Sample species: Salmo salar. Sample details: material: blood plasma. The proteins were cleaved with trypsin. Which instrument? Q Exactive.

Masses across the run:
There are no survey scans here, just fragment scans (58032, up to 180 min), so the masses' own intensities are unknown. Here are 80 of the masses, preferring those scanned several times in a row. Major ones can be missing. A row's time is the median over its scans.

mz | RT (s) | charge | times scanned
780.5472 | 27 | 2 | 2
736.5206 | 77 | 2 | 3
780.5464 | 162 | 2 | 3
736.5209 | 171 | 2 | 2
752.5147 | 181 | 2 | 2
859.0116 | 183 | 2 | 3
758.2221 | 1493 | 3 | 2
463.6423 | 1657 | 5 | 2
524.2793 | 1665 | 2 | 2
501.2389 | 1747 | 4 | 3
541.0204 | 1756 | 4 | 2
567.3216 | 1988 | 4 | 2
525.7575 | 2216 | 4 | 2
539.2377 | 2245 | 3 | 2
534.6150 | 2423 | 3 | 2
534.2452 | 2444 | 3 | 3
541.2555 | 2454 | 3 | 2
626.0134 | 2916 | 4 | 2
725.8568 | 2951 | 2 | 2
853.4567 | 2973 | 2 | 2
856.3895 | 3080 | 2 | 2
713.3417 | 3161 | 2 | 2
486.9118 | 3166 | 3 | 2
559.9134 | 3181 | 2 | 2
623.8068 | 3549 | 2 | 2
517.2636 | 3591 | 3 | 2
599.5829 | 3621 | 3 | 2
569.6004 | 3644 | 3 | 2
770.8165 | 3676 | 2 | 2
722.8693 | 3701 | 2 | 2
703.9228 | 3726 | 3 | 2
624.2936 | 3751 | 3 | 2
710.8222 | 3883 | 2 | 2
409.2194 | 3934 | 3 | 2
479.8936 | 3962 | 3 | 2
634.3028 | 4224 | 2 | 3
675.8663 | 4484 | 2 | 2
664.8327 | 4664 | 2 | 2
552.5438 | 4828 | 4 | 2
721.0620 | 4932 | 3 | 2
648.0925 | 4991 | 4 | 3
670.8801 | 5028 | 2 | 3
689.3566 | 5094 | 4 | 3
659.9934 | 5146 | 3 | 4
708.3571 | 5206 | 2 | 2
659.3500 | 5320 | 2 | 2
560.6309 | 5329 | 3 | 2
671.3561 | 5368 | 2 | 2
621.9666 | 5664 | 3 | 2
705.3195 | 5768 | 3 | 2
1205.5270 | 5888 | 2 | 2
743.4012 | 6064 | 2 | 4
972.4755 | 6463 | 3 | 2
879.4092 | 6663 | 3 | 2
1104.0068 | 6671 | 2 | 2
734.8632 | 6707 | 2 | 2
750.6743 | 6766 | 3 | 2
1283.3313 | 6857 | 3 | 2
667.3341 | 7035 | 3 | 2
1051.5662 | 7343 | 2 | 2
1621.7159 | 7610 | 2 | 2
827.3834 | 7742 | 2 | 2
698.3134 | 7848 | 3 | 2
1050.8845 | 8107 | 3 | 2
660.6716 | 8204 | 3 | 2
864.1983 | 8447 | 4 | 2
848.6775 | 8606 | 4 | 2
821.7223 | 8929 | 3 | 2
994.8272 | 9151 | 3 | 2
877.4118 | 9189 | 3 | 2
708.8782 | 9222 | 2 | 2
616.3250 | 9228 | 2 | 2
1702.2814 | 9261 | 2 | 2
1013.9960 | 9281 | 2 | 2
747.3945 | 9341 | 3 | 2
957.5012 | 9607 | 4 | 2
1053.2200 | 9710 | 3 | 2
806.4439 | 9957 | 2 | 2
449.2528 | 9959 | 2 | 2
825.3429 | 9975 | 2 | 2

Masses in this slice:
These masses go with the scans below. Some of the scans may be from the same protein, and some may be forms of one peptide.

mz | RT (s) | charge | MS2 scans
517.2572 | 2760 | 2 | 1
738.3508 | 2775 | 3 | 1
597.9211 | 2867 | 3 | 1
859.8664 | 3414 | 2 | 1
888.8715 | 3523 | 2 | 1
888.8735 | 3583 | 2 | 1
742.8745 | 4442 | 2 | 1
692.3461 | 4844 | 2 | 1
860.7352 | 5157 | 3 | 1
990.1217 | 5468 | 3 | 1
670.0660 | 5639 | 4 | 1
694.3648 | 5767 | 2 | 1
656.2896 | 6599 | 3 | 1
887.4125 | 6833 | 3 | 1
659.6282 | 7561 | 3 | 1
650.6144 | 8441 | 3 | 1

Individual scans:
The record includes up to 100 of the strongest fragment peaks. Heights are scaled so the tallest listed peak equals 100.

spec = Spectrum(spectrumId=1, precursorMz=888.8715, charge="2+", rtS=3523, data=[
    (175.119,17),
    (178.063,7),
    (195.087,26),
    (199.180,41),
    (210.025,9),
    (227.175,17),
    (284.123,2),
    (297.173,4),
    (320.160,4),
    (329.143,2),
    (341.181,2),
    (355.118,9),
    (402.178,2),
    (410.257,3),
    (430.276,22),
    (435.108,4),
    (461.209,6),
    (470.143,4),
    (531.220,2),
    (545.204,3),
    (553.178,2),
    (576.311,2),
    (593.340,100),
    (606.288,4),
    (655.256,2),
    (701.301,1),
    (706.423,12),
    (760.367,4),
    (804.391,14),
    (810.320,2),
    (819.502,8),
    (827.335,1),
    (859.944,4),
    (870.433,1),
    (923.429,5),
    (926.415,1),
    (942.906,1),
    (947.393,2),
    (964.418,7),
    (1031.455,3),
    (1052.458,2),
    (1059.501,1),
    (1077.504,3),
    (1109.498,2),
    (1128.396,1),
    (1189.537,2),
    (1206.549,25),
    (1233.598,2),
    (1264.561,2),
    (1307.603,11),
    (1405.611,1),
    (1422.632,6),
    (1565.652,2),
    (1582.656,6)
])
First choice: GHC(cam)N(deam)TPGEYWLGNDR
Certainty: 99%
Identified fragments: {"y1": 175.119, "b2": 195.087, "int PGE": 284.123, "b3": 355.118, "y4": 461.209, "b4": 470.143, "b5-H2O": 553.178, "y6": 760.367, "y7": 923.429, "y9": 1109.498, "y10": 1206.549, "y11": 1307.603, "y12-NH3": 1405.611, "y12": 1422.632, "y13": 1582.656}

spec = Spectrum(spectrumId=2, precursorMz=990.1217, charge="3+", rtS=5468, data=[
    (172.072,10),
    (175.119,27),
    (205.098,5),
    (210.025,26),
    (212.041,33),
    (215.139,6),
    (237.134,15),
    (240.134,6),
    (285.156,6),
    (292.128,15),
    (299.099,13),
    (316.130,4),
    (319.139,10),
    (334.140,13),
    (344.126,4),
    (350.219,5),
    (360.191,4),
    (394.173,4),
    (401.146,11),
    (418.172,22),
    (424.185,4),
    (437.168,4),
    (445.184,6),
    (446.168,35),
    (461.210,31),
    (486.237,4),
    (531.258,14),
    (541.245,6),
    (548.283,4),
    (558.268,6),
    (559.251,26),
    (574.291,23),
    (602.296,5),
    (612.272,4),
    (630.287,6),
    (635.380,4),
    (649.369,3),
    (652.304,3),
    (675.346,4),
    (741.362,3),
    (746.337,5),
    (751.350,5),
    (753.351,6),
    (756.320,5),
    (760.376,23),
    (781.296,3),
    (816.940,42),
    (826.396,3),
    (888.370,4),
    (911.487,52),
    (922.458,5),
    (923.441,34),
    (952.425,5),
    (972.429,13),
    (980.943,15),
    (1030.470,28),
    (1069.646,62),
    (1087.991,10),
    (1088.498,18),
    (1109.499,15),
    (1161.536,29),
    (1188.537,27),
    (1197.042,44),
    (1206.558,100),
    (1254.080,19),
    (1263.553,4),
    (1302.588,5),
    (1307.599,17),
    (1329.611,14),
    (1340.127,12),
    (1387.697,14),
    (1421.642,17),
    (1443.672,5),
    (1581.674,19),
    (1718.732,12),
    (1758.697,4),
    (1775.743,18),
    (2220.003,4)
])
Relative to scan 1, the neutral mass is about 1191.61 Da heavier. Recurring here: scan 1's y1, y4, y6, y7, y9, y10 and y11.
First choice: SGFGNIAFDVGKGHC(cam)NTPGEYWLGNDR
Certainty: 99%
Identified fragments: {"int GN": 172.072, "y1": 175.119, "int GF": 205.098, "int GNI": 285.156, "b3": 292.128, "int FGN": 319.139, "int AFD": 334.140, "b5-H2O": 445.184, "b5-NH3": 446.168, "y4": 461.210, "b6-H2O": 558.268, "b6-NH3": 559.251, "y5": 574.291, "b7-NH3": 630.287, "y6": 760.376, "y15²⁺": 888.370, "y7": 923.441, "y16²⁺": 952.425, "y17-NH3²⁺": 972.429, "y17²⁺": 980.943, "y18²⁺": 1030.470, "y19²⁺": 1087.991, "y19²⁺ isotope": 1088.498, "y9": 1109.499, "y20²⁺": 1161.536, "y10-H2O": 1188.537, "y21²⁺": 1197.042, "y10": 1206.558, "y11": 1307.599, "b25²⁺": 1340.127, "b14": 1387.697, "y12": 1421.642, "y13": 1581.674, "y14": 1718.732, "y15-NH3": 1758.697, "y15": 1775.743}

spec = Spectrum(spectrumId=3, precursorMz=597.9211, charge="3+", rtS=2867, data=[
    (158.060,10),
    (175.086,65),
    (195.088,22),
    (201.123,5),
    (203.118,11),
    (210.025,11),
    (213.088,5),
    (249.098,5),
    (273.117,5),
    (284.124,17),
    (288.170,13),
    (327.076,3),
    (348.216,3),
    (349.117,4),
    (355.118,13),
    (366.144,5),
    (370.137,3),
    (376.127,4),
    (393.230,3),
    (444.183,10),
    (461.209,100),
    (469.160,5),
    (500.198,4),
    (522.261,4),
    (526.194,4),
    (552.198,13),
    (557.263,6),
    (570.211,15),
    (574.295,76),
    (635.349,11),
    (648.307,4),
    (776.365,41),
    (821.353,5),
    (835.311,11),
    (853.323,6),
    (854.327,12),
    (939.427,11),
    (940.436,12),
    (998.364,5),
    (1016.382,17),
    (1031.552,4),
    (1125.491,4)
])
Relative to scan 1, this peptide measures about 15.01 Da heavier. Shared peaks include scan 1's b2, b3 and y4.
First choice: GHC(cam)NTPGEYW(ox)LGNDR
Certainty: 90%
Identified fragments: {"b2": 195.088, "y2-NH3": 273.117, "int PGE": 284.124, "b3": 355.118, "int YW(ox)": 366.144, "int C(cam)NT": 376.127, "y4-NH3": 444.183, "y4": 461.209, "b4": 469.160, "b5-H2O": 552.198, "y5-NH3": 557.263, "b5": 570.211, "y5": 574.295, "y6": 776.365, "b8-H2O": 835.311, "b8": 853.323, "y7": 939.427, "y7 isotope": 940.436, "b9-H2O": 998.364, "b9": 1016.382, "y9": 1125.491}

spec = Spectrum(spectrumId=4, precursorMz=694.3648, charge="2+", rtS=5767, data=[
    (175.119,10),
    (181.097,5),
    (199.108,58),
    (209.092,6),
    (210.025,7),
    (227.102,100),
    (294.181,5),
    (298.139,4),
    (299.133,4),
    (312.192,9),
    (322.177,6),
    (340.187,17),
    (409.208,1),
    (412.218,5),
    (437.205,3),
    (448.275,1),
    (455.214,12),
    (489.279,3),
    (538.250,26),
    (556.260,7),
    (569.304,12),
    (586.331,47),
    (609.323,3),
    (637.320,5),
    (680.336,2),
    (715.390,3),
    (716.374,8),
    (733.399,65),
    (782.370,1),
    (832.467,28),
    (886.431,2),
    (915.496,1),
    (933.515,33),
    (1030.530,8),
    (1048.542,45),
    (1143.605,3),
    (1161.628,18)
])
First choice: (+26)-EAIDTVFPSNIR
Certainty: 85%
Not ruled out: none of these (15%)
Identified fragments: {"y1": 175.119, "a2": 199.108, "b2-H2O": 209.092, "b2": 227.102, "int PSN": 299.133, "a3": 312.192, "b3-H2O": 322.177, "b3": 340.187, "int PSNI": 412.218, "b4-H2O": 437.205, "b4": 455.214, "y4": 489.279, "b5-H2O": 538.250, "b5": 556.260, "y5-NH3": 569.304, "y5": 586.331, "b6-H2O": 637.320, "y6-H2O": 715.390, "y6-NH3": 716.374, "y6": 733.399, "y7": 832.467, "y8-H2O": 915.496, "y8": 933.515, "y9-H2O": 1030.530, "y9": 1048.542, "y10-H2O": 1143.605, "y10": 1161.628}

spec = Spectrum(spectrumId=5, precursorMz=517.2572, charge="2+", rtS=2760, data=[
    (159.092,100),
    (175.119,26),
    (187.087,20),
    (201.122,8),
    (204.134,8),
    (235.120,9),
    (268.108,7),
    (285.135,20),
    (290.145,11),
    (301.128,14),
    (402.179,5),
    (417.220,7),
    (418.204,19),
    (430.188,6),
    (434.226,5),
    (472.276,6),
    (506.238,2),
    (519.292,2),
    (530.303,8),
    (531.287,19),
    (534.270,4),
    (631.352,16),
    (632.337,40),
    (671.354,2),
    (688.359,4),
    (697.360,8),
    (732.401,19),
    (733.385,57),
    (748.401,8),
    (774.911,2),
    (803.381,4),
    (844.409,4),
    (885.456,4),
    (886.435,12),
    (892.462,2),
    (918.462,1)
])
First choice: GGWTTIQN(deam)R
Certainty: 98%
Identified fragments: {"imm(W)": 159.092, "y1": 175.119, "y2": 290.145, "b3": 301.128, "b4": 402.179, "y3": 418.204, "y4": 531.287, "y5": 632.337, "y6": 733.385}

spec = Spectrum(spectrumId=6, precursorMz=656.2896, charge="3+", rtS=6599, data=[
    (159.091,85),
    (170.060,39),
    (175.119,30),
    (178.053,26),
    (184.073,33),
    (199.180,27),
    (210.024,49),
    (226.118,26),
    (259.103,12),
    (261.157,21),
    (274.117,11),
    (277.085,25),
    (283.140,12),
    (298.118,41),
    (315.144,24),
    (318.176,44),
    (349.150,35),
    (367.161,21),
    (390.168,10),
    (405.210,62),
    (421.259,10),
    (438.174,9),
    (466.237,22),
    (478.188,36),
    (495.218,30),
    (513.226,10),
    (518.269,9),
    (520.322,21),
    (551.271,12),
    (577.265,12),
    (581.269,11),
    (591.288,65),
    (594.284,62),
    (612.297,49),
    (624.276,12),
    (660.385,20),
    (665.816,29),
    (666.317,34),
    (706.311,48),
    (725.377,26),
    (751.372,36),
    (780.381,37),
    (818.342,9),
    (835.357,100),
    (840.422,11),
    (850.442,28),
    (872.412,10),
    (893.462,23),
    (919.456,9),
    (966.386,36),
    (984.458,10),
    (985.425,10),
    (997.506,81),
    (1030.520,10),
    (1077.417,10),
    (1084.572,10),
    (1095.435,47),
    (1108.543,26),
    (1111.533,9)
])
First choice: QGPTEVLM(ox)EMEDWSGNK
Certainty: 99%
Identified fragments: {"imm(W)": 159.091, "int SGN": 259.103, "y2": 261.157, "int WS": 274.117, "int M(ox)E": 277.085, "b3": 283.140, "y3": 318.176, "b4-NH3": 367.161, "int LM(ox)E": 390.168, "y4": 405.210, "b5-H2O": 495.218, "b5": 513.226, "y5": 591.288, "b6-H2O": 594.284, "b6": 612.297, "y6": 706.311, "b7": 725.377, "y7-NH3": 818.342, "y7": 835.357, "b8": 872.412, "y8": 966.386, "y9-H2O": 1077.417, "y9": 1095.435}

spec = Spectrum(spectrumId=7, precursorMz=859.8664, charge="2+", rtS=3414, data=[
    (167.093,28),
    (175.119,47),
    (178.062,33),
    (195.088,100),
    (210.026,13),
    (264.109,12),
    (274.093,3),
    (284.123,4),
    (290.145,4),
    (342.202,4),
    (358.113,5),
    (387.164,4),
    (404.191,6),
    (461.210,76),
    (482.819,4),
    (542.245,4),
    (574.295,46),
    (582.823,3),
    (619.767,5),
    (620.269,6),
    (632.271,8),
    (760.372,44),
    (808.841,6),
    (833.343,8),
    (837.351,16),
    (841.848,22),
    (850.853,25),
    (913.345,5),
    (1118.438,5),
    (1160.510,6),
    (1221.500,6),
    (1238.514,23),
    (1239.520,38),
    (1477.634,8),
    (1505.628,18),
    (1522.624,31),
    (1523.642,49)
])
Relative to scan 2, the neutral mass is about 1249.63 Da lighter. The peaks in common include scan 2's y1, y4, y5 and y6.
First choice: HC(cam)NTPGEYWLGNDR
Certainty: 80%
Not ruled out: none of these (20%)
Identified fragments: {"y1": 175.119, "int PGE": 284.123, "y2": 290.145, "y3-NH3": 387.164, "y3": 404.191, "y4": 461.210, "y5": 574.295, "y6": 760.372}

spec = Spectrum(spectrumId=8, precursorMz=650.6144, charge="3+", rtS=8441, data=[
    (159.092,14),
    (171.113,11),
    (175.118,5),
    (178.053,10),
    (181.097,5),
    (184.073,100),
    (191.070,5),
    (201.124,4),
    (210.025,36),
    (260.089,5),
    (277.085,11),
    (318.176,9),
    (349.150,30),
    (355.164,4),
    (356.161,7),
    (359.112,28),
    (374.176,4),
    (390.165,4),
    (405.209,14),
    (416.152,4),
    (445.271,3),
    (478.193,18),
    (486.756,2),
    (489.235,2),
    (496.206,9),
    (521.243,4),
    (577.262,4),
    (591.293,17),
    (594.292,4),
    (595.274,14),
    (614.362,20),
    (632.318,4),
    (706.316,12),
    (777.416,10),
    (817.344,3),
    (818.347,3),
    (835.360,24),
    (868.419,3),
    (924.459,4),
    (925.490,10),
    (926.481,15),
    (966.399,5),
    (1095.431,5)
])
Relative to scan 6, the neutral mass is about 17.03 Da lighter. Shared peaks include that scan's y3, y4, y5, y6, y7, y8 and y9. Shifted by that mass: scan 6's b5 to 496.206, b6 to 595.274.
First choice: (pyro)-QGPTEVLM(ox)EMEDWSGNK
Certainty: 98%
Identified fragments: {"imm(W)": 159.092, "y3": 318.176, "b4-H2O": 349.150, "y4": 405.209, "b5-H2O": 478.193, "int EVLM(ox)": 489.235, "b5": 496.206, "b6-H2O": 577.262, "y5": 591.293, "b6": 595.274, "y6": 706.316, "y7-H2O": 817.344, "y7": 835.360, "y8": 966.399, "y9": 1095.431}

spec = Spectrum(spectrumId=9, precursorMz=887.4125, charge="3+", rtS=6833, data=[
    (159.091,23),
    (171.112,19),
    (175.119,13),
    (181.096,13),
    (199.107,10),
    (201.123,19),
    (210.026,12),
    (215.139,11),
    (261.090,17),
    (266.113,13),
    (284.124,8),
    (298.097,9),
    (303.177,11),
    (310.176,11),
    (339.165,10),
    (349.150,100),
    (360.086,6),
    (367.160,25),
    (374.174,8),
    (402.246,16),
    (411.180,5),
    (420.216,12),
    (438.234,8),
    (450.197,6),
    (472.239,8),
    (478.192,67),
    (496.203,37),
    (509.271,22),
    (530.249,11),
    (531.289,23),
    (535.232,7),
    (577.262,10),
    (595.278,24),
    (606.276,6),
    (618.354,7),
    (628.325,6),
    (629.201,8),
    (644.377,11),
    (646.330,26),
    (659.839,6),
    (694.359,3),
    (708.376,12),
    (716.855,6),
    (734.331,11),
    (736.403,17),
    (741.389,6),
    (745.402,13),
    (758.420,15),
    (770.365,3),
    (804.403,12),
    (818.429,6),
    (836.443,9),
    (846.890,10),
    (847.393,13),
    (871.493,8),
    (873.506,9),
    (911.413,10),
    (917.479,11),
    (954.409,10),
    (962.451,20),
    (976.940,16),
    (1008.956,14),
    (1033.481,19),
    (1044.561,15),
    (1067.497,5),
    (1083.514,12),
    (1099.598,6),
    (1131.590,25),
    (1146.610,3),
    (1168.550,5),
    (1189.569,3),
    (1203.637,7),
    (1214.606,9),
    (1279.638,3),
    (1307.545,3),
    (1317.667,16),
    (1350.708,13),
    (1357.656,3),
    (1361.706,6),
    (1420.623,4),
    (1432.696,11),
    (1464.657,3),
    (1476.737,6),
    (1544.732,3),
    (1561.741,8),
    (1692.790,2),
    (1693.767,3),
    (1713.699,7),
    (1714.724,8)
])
First choice: (pyro)-QGPTEVLMEMEDWSGNKVHAQYK
Certainty: 99%
Identified fragments: {"imm(W)": 159.091, "int PT-CO": 171.112, "int PT-H2O": 181.096, "int PT": 199.107, "int ME": 261.090, "b3": 266.113, "y2": 310.176, "a4": 339.165, "b4-H2O": 349.150, "b4": 367.160, "int LME": 374.174, "y3": 438.234, "b5-H2O": 478.192, "b5": 496.203, "y4": 509.271, "b6-H2O": 577.262, "b6": 595.278, "y5": 646.330, "y12²⁺": 716.855, "y6": 745.402, "y14²⁺": 846.890, "y14²⁺ isotope": 847.393, "y7": 873.506, "y15²⁺": 911.413, "y16²⁺": 976.940, "y17²⁺": 1033.481, "y9": 1044.561, "y10": 1131.590, "y11": 1317.667, "y12": 1432.696, "y13-NH3": 1544.732, "y13": 1561.741, "y14": 1692.790}

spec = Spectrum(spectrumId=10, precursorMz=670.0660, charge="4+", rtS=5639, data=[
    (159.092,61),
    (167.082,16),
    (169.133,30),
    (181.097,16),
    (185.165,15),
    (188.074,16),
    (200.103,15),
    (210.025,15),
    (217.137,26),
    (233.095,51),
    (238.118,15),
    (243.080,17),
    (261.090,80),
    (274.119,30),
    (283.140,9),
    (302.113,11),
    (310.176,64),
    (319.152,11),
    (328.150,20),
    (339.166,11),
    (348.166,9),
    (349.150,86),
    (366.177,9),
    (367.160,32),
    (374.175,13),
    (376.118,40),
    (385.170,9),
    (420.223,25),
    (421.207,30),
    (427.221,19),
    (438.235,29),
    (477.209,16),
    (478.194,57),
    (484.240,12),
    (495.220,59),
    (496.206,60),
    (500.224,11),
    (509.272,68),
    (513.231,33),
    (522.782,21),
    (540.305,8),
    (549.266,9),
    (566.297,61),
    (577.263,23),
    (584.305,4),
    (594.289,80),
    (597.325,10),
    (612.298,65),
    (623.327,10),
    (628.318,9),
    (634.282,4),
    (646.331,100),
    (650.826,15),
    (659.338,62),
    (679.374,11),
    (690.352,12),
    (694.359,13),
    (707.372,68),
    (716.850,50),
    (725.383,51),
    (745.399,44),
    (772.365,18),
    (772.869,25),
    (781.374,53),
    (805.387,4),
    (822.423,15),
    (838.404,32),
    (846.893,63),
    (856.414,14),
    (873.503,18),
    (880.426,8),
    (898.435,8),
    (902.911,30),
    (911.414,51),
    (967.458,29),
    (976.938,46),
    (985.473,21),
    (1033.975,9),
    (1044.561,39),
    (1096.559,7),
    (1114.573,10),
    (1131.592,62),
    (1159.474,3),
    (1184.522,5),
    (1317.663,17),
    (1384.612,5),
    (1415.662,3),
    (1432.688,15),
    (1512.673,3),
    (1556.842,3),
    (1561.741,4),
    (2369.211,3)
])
Relative to scan 9, this peptide measures about 17.02 Da heavier. Recurring here: scan 9's y10, y11, y12, y12²⁺, y13, y14²⁺, y15²⁺ and y16²⁺. Moved by the same mass: scan 9's b3 to 283.140, b5 to 513.231, b6 to 612.298.
First choice: QGPTEVLMEMEDWSGNKVHAQYK
Certainty: 99%
Identified fragments: {"imm(W)": 159.092, "int AQ": 200.103, "int ME-CO": 233.095, "int ME-H2O": 243.080, "int ME": 261.090, "int WS": 274.119, "b3": 283.140, "int DW": 302.113, "y2": 310.176, "int PTE": 328.150, "b4-H2O": 366.177, "b4-NH3": 367.160, "int LME": 374.175, "int MED": 376.118, "int GPTE": 385.170, "y3-H2O": 420.223, "y3-NH3": 421.207, "int PTEV": 427.221, "y3": 438.235, "b5-H2O": 495.220, "b5-NH3": 496.206, "int HAQY": 500.224, "y4": 509.272, "b5": 513.231, "y9²⁺": 522.782, "int PTEVL": 540.305, "y10²⁺": 566.297, "a6": 584.305, "b6-H2O": 594.289, "b6": 612.298, "y5": 646.331, "y11-NH3²⁺": 650.826, "y11²⁺": 659.338, "b7-H2O": 707.372, "y12²⁺": 716.850, "b7": 725.383, "y6": 745.399, "y13-H2O²⁺": 772.365, "y13-H2O²⁺ isotope": 772.869, "y13²⁺": 781.374, "y14²⁺": 846.893, "y15²⁺": 911.414, "b9-H2O": 967.458, "y16²⁺": 976.938, "b9": 985.473, "y9": 1044.561, "y10-NH3": 1114.573, "y10": 1131.592, "y11": 1317.663, "y12-NH3": 1415.662, "y12": 1432.688, "y13": 1561.741}

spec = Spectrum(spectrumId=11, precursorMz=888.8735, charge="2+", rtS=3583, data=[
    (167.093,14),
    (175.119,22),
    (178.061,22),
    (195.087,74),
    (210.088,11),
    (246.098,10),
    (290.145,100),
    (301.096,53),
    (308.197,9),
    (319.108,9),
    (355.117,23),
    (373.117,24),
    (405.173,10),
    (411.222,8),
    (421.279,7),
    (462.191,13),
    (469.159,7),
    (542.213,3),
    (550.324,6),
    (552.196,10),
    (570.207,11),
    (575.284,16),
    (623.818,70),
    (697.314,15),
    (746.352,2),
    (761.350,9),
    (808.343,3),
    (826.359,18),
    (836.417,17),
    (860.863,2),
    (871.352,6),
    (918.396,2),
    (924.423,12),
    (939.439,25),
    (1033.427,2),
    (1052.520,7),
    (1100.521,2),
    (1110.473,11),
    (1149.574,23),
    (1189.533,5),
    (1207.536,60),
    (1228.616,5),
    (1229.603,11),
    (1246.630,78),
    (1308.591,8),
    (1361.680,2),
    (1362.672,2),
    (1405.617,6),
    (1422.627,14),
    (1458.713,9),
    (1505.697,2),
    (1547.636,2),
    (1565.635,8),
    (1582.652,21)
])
The same precursor as scan 1. A modification may sit on another residue here, which would move the fragments between the two sites. Recurring here: scan 1's b2, b3, y1, y12 and y13.
First choice: GHC(cam)NTPGEYWLGN(deam)DR
Certainty: 99%
Identified fragments: {"a2": 167.093, "y1": 175.119, "b2": 195.087, "y2": 290.145, "b3": 355.117, "y3": 405.173, "y4": 462.191, "b4": 469.159, "a5": 542.213, "b5-H2O": 552.196, "b5": 570.207, "y5": 575.284, "int PGEYWL": 746.352, "y6": 761.350, "y7": 924.423, "y9": 1110.473, "y10-H2O": 1189.533, "y10": 1207.536, "y11": 1308.591, "y12-NH3": 1405.617, "y12": 1422.627, "y13-NH3": 1565.635, "y13": 1582.652}

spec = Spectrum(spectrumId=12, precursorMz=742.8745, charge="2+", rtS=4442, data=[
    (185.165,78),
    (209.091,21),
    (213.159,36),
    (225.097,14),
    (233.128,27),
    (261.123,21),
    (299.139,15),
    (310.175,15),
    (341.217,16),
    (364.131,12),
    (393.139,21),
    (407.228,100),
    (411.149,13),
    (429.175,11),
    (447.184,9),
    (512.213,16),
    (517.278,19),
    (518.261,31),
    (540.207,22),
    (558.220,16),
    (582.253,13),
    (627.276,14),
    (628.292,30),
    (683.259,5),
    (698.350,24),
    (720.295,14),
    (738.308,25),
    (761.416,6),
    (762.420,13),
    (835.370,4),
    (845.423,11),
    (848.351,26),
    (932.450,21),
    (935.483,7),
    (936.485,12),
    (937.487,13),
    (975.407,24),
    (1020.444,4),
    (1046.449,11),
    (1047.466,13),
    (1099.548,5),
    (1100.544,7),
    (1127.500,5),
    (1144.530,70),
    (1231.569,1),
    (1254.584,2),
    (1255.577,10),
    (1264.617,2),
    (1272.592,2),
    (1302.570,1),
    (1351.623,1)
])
First choice: LVQPDSFYQPYK
Certainty: 99%
Identified fragments: {"a2": 185.165, "b2": 213.159, "int PY-CO": 233.128, "int PY": 261.123, "y2": 310.175, "b3": 341.217, "y3": 407.228, "int PDSF": 447.184, "y4-H2O": 517.278, "y4-NH3": 518.261, "y5": 698.350, "int PDSFYQ": 738.308, "y6": 845.423, "y7": 932.450, "y9-NH3": 1127.500, "y9": 1144.530, "y10-H2O": 1254.584, "y10": 1272.592}

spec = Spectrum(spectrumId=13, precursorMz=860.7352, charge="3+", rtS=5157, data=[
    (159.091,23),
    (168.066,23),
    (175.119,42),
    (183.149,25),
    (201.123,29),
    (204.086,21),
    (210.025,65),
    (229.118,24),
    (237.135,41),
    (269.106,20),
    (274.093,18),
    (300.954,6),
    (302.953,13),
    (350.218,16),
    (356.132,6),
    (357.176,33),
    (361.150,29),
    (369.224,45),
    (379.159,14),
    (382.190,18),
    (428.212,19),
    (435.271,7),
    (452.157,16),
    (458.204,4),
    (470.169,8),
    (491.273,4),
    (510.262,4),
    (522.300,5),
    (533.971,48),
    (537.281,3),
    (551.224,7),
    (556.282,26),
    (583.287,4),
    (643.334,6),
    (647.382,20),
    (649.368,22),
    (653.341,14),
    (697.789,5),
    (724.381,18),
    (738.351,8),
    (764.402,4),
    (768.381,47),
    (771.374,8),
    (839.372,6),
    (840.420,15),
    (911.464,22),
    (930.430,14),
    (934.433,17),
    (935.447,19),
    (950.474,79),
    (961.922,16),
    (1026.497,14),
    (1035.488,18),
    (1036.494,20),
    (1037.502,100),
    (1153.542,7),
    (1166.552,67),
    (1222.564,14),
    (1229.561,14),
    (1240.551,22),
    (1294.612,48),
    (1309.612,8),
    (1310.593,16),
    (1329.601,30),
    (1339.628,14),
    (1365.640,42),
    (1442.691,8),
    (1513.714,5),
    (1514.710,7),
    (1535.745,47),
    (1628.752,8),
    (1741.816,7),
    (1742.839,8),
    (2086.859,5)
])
First choice: EPC(cam)TVSC(cam)PIPVVSGKEC(cam)EDIFR at M+1
Certainty: 90%
Identified fragments: {"y1": 175.119, "y3": 435.271, "int PC(cam)TV": 458.204, "b4-H2O": 470.169, "y13²⁺": 768.381, "y6": 839.372, "y18-H2O²⁺": 1037.502, "y9": 1153.542, "b11-H2O": 1222.564, "b11": 1240.551, "b12": 1339.628, "y13": 1535.745}

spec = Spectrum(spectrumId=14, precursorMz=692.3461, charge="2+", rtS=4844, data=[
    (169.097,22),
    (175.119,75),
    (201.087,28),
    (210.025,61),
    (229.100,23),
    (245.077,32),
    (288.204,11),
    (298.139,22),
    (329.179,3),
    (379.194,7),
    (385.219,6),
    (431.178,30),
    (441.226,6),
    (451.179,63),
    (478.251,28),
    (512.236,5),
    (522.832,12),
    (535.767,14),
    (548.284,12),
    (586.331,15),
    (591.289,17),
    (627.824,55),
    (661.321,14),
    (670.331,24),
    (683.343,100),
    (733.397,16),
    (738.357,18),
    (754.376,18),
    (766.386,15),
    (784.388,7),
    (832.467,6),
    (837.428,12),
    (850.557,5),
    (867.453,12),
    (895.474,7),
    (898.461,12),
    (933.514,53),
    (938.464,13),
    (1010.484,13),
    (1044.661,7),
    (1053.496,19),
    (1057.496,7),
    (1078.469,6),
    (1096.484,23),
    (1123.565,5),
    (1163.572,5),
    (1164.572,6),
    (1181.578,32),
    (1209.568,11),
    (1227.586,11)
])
Relative to scan 4, this peptide measures about 4.04 Da lighter. Shared peaks include scan 4's y1, y5, y6, y7 and y8. Shifted by that mass: that scan's b4 to 451.179.
First choice: EAIDTVFPSNIR plus a sodium ion in place of a proton (+21.982 Da), site not determined
Certainty: 90%
Identified fragments: {"y1": 175.119, "b2": 201.087, "y2": 288.204, "y3-NH3": 385.219, "b4": 451.179, "y9²⁺": 535.767, "y5": 586.331, "y11²⁺": 627.824, "parent-H2O²⁺": 683.343, "y6": 733.397, "y7": 832.467, "y8": 933.514, "y9-NH3": 1053.496, "b10": 1096.484, "a11": 1181.578, "b11": 1209.568}

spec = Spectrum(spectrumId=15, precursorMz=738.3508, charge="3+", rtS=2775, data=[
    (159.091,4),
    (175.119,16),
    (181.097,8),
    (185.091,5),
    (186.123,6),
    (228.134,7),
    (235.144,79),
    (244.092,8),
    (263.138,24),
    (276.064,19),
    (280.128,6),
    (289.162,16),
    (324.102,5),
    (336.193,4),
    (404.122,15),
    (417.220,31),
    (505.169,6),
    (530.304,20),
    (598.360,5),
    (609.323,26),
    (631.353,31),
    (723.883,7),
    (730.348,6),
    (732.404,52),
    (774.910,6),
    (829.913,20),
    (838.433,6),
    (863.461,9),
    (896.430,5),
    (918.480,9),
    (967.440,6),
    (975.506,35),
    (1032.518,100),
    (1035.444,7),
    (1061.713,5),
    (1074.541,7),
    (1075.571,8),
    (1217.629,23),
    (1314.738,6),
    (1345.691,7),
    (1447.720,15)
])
First choice: VYC(cam)DQTTQK(cam)GGWTTIQNR
Certainty: 90%
Identified fragments: {"imm(W)": 159.091, "y1": 175.119, "a2": 235.144, "int DQ": 244.092, "b2": 263.138, "int C(cam)D": 276.064, "y2": 289.162, "int YC(cam)": 324.102, "int C(cam)DQ": 404.122, "y3": 417.220, "int C(cam)DQT": 505.169, "y4": 530.304, "y10²⁺": 609.323, "y5": 631.353, "y12²⁺": 723.883, "y6": 732.404, "y14-NH3²⁺": 829.913, "y14²⁺": 838.433, "y7": 918.480, "y16-NH3²⁺": 967.440, "y8": 975.506, "y9": 1032.518, "y10": 1217.629, "y11": 1345.691}

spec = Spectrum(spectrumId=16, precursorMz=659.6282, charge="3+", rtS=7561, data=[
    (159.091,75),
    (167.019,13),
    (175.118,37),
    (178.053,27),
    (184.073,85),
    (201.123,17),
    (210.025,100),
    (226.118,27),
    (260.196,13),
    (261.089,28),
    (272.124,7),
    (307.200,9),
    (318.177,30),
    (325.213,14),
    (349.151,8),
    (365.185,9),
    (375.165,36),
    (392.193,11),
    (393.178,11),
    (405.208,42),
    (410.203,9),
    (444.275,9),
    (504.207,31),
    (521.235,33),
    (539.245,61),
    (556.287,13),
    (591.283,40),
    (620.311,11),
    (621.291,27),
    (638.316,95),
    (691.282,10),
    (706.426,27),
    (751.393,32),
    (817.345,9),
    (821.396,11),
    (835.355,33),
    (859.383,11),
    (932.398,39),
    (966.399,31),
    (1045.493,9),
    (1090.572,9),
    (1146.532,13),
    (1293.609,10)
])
Relative to scan 6, the neutral mass is about 10.02 Da heavier. The peaks in common include scan 6's y3, y4, y5, y7 and y8.
First choice: (+26)-QGPTEVLMEMEDWSGNK
Certainty: 85%
Not ruled out: none of these (15%)
Identified fragments: {"imm(W)": 159.091, "int ME": 261.089, "y3": 318.177, "b4-H2O": 392.193, "b4-NH3": 393.178, "y4": 405.208, "b4": 410.203, "b5-H2O": 521.235, "b5": 539.245, "y5": 591.283, "b6-NH3": 621.291, "b6": 638.316, "b7": 751.393, "y7-H2O": 817.345, "y7": 835.355, "y8": 966.399}

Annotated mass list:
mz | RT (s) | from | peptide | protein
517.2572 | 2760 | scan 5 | GGWTTIQN(deam)R | Fibrinogen beta chain (A0A1S3NAJ7)
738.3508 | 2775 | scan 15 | VYC(cam)DQTTQK(cam)GGWTTIQNR | Fibrinogen beta chain (A0A1S3NAJ7)
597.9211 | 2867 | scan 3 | GHC(cam)NTPGEYW(ox)LGNDR | Fibrinogen beta chain (A0A1S3NAJ7)
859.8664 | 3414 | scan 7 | HC(cam)NTPGEYWLGNDR (uncertain) | Fibrinogen beta chain (A0A1S3NAJ7), if the peptide is right
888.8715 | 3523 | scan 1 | GHC(cam)N(deam)TPGEYWLGNDR | Fibrinogen beta chain (A0A1S3NAJ7)
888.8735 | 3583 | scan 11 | GHC(cam)NTPGEYWLGN(deam)DR | Fibrinogen beta chain (A0A1S3NAJ7)
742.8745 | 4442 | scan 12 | LVQPDSFYQPYK | Fibrinogen beta chain (A0A1S3NAJ7)
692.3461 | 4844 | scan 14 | EAIDTVFPSNIR + a sodium ion in place of a proton (+21.982 Da) (site open) | Fibrinogen beta chain (A0A1S3NAJ7)
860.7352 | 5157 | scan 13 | EPC(cam)TVSC(cam)PIPVVSGKEC(cam)EDIFR at M+1 | Fibrinogen beta chain (A0A1S3NAJ7)
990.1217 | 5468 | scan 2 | SGFGNIAFDVGKGHC(cam)NTPGEYWLGNDR | Fibrinogen beta chain (A0A1S3NAJ7)
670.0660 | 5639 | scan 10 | QGPTEVLMEMEDWSGNKVHAQYK | Fibrinogen beta chain (A0A1S3NAJ7)
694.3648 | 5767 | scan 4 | (+26)-EAIDTVFPSNIR | Fibrinogen beta chain (A0A1S3NAJ7)
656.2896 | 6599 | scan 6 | QGPTEVLM(ox)EMEDWSGNK | Fibrinogen beta chain (A0A1S3NAJ7)
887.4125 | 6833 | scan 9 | (pyro)-QGPTEVLMEMEDWSGNKVHAQYK | Fibrinogen beta chain (A0A1S3NAJ7)
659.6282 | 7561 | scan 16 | (+26)-QGPTEVLMEMEDWSGNK | Fibrinogen beta chain (A0A1S3NAJ7)
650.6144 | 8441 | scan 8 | (pyro)-QGPTEVLM(ox)EMEDWSGNK | Fibrinogen beta chain (A0A1S3NAJ7)

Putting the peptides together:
- Scans 1, 2, 3, 4, 5, 6, 8, 9, 10, 11, 12, 13, 14, 15 and 16: 9 peptides of Fibrinogen beta chain (LOC106578170, A0A1S3NAJ7). These scans cover residues 181-192, 221-242, 252-281, 297-323 and 330-352 of its 486 residues. Scan 7 may belong here too.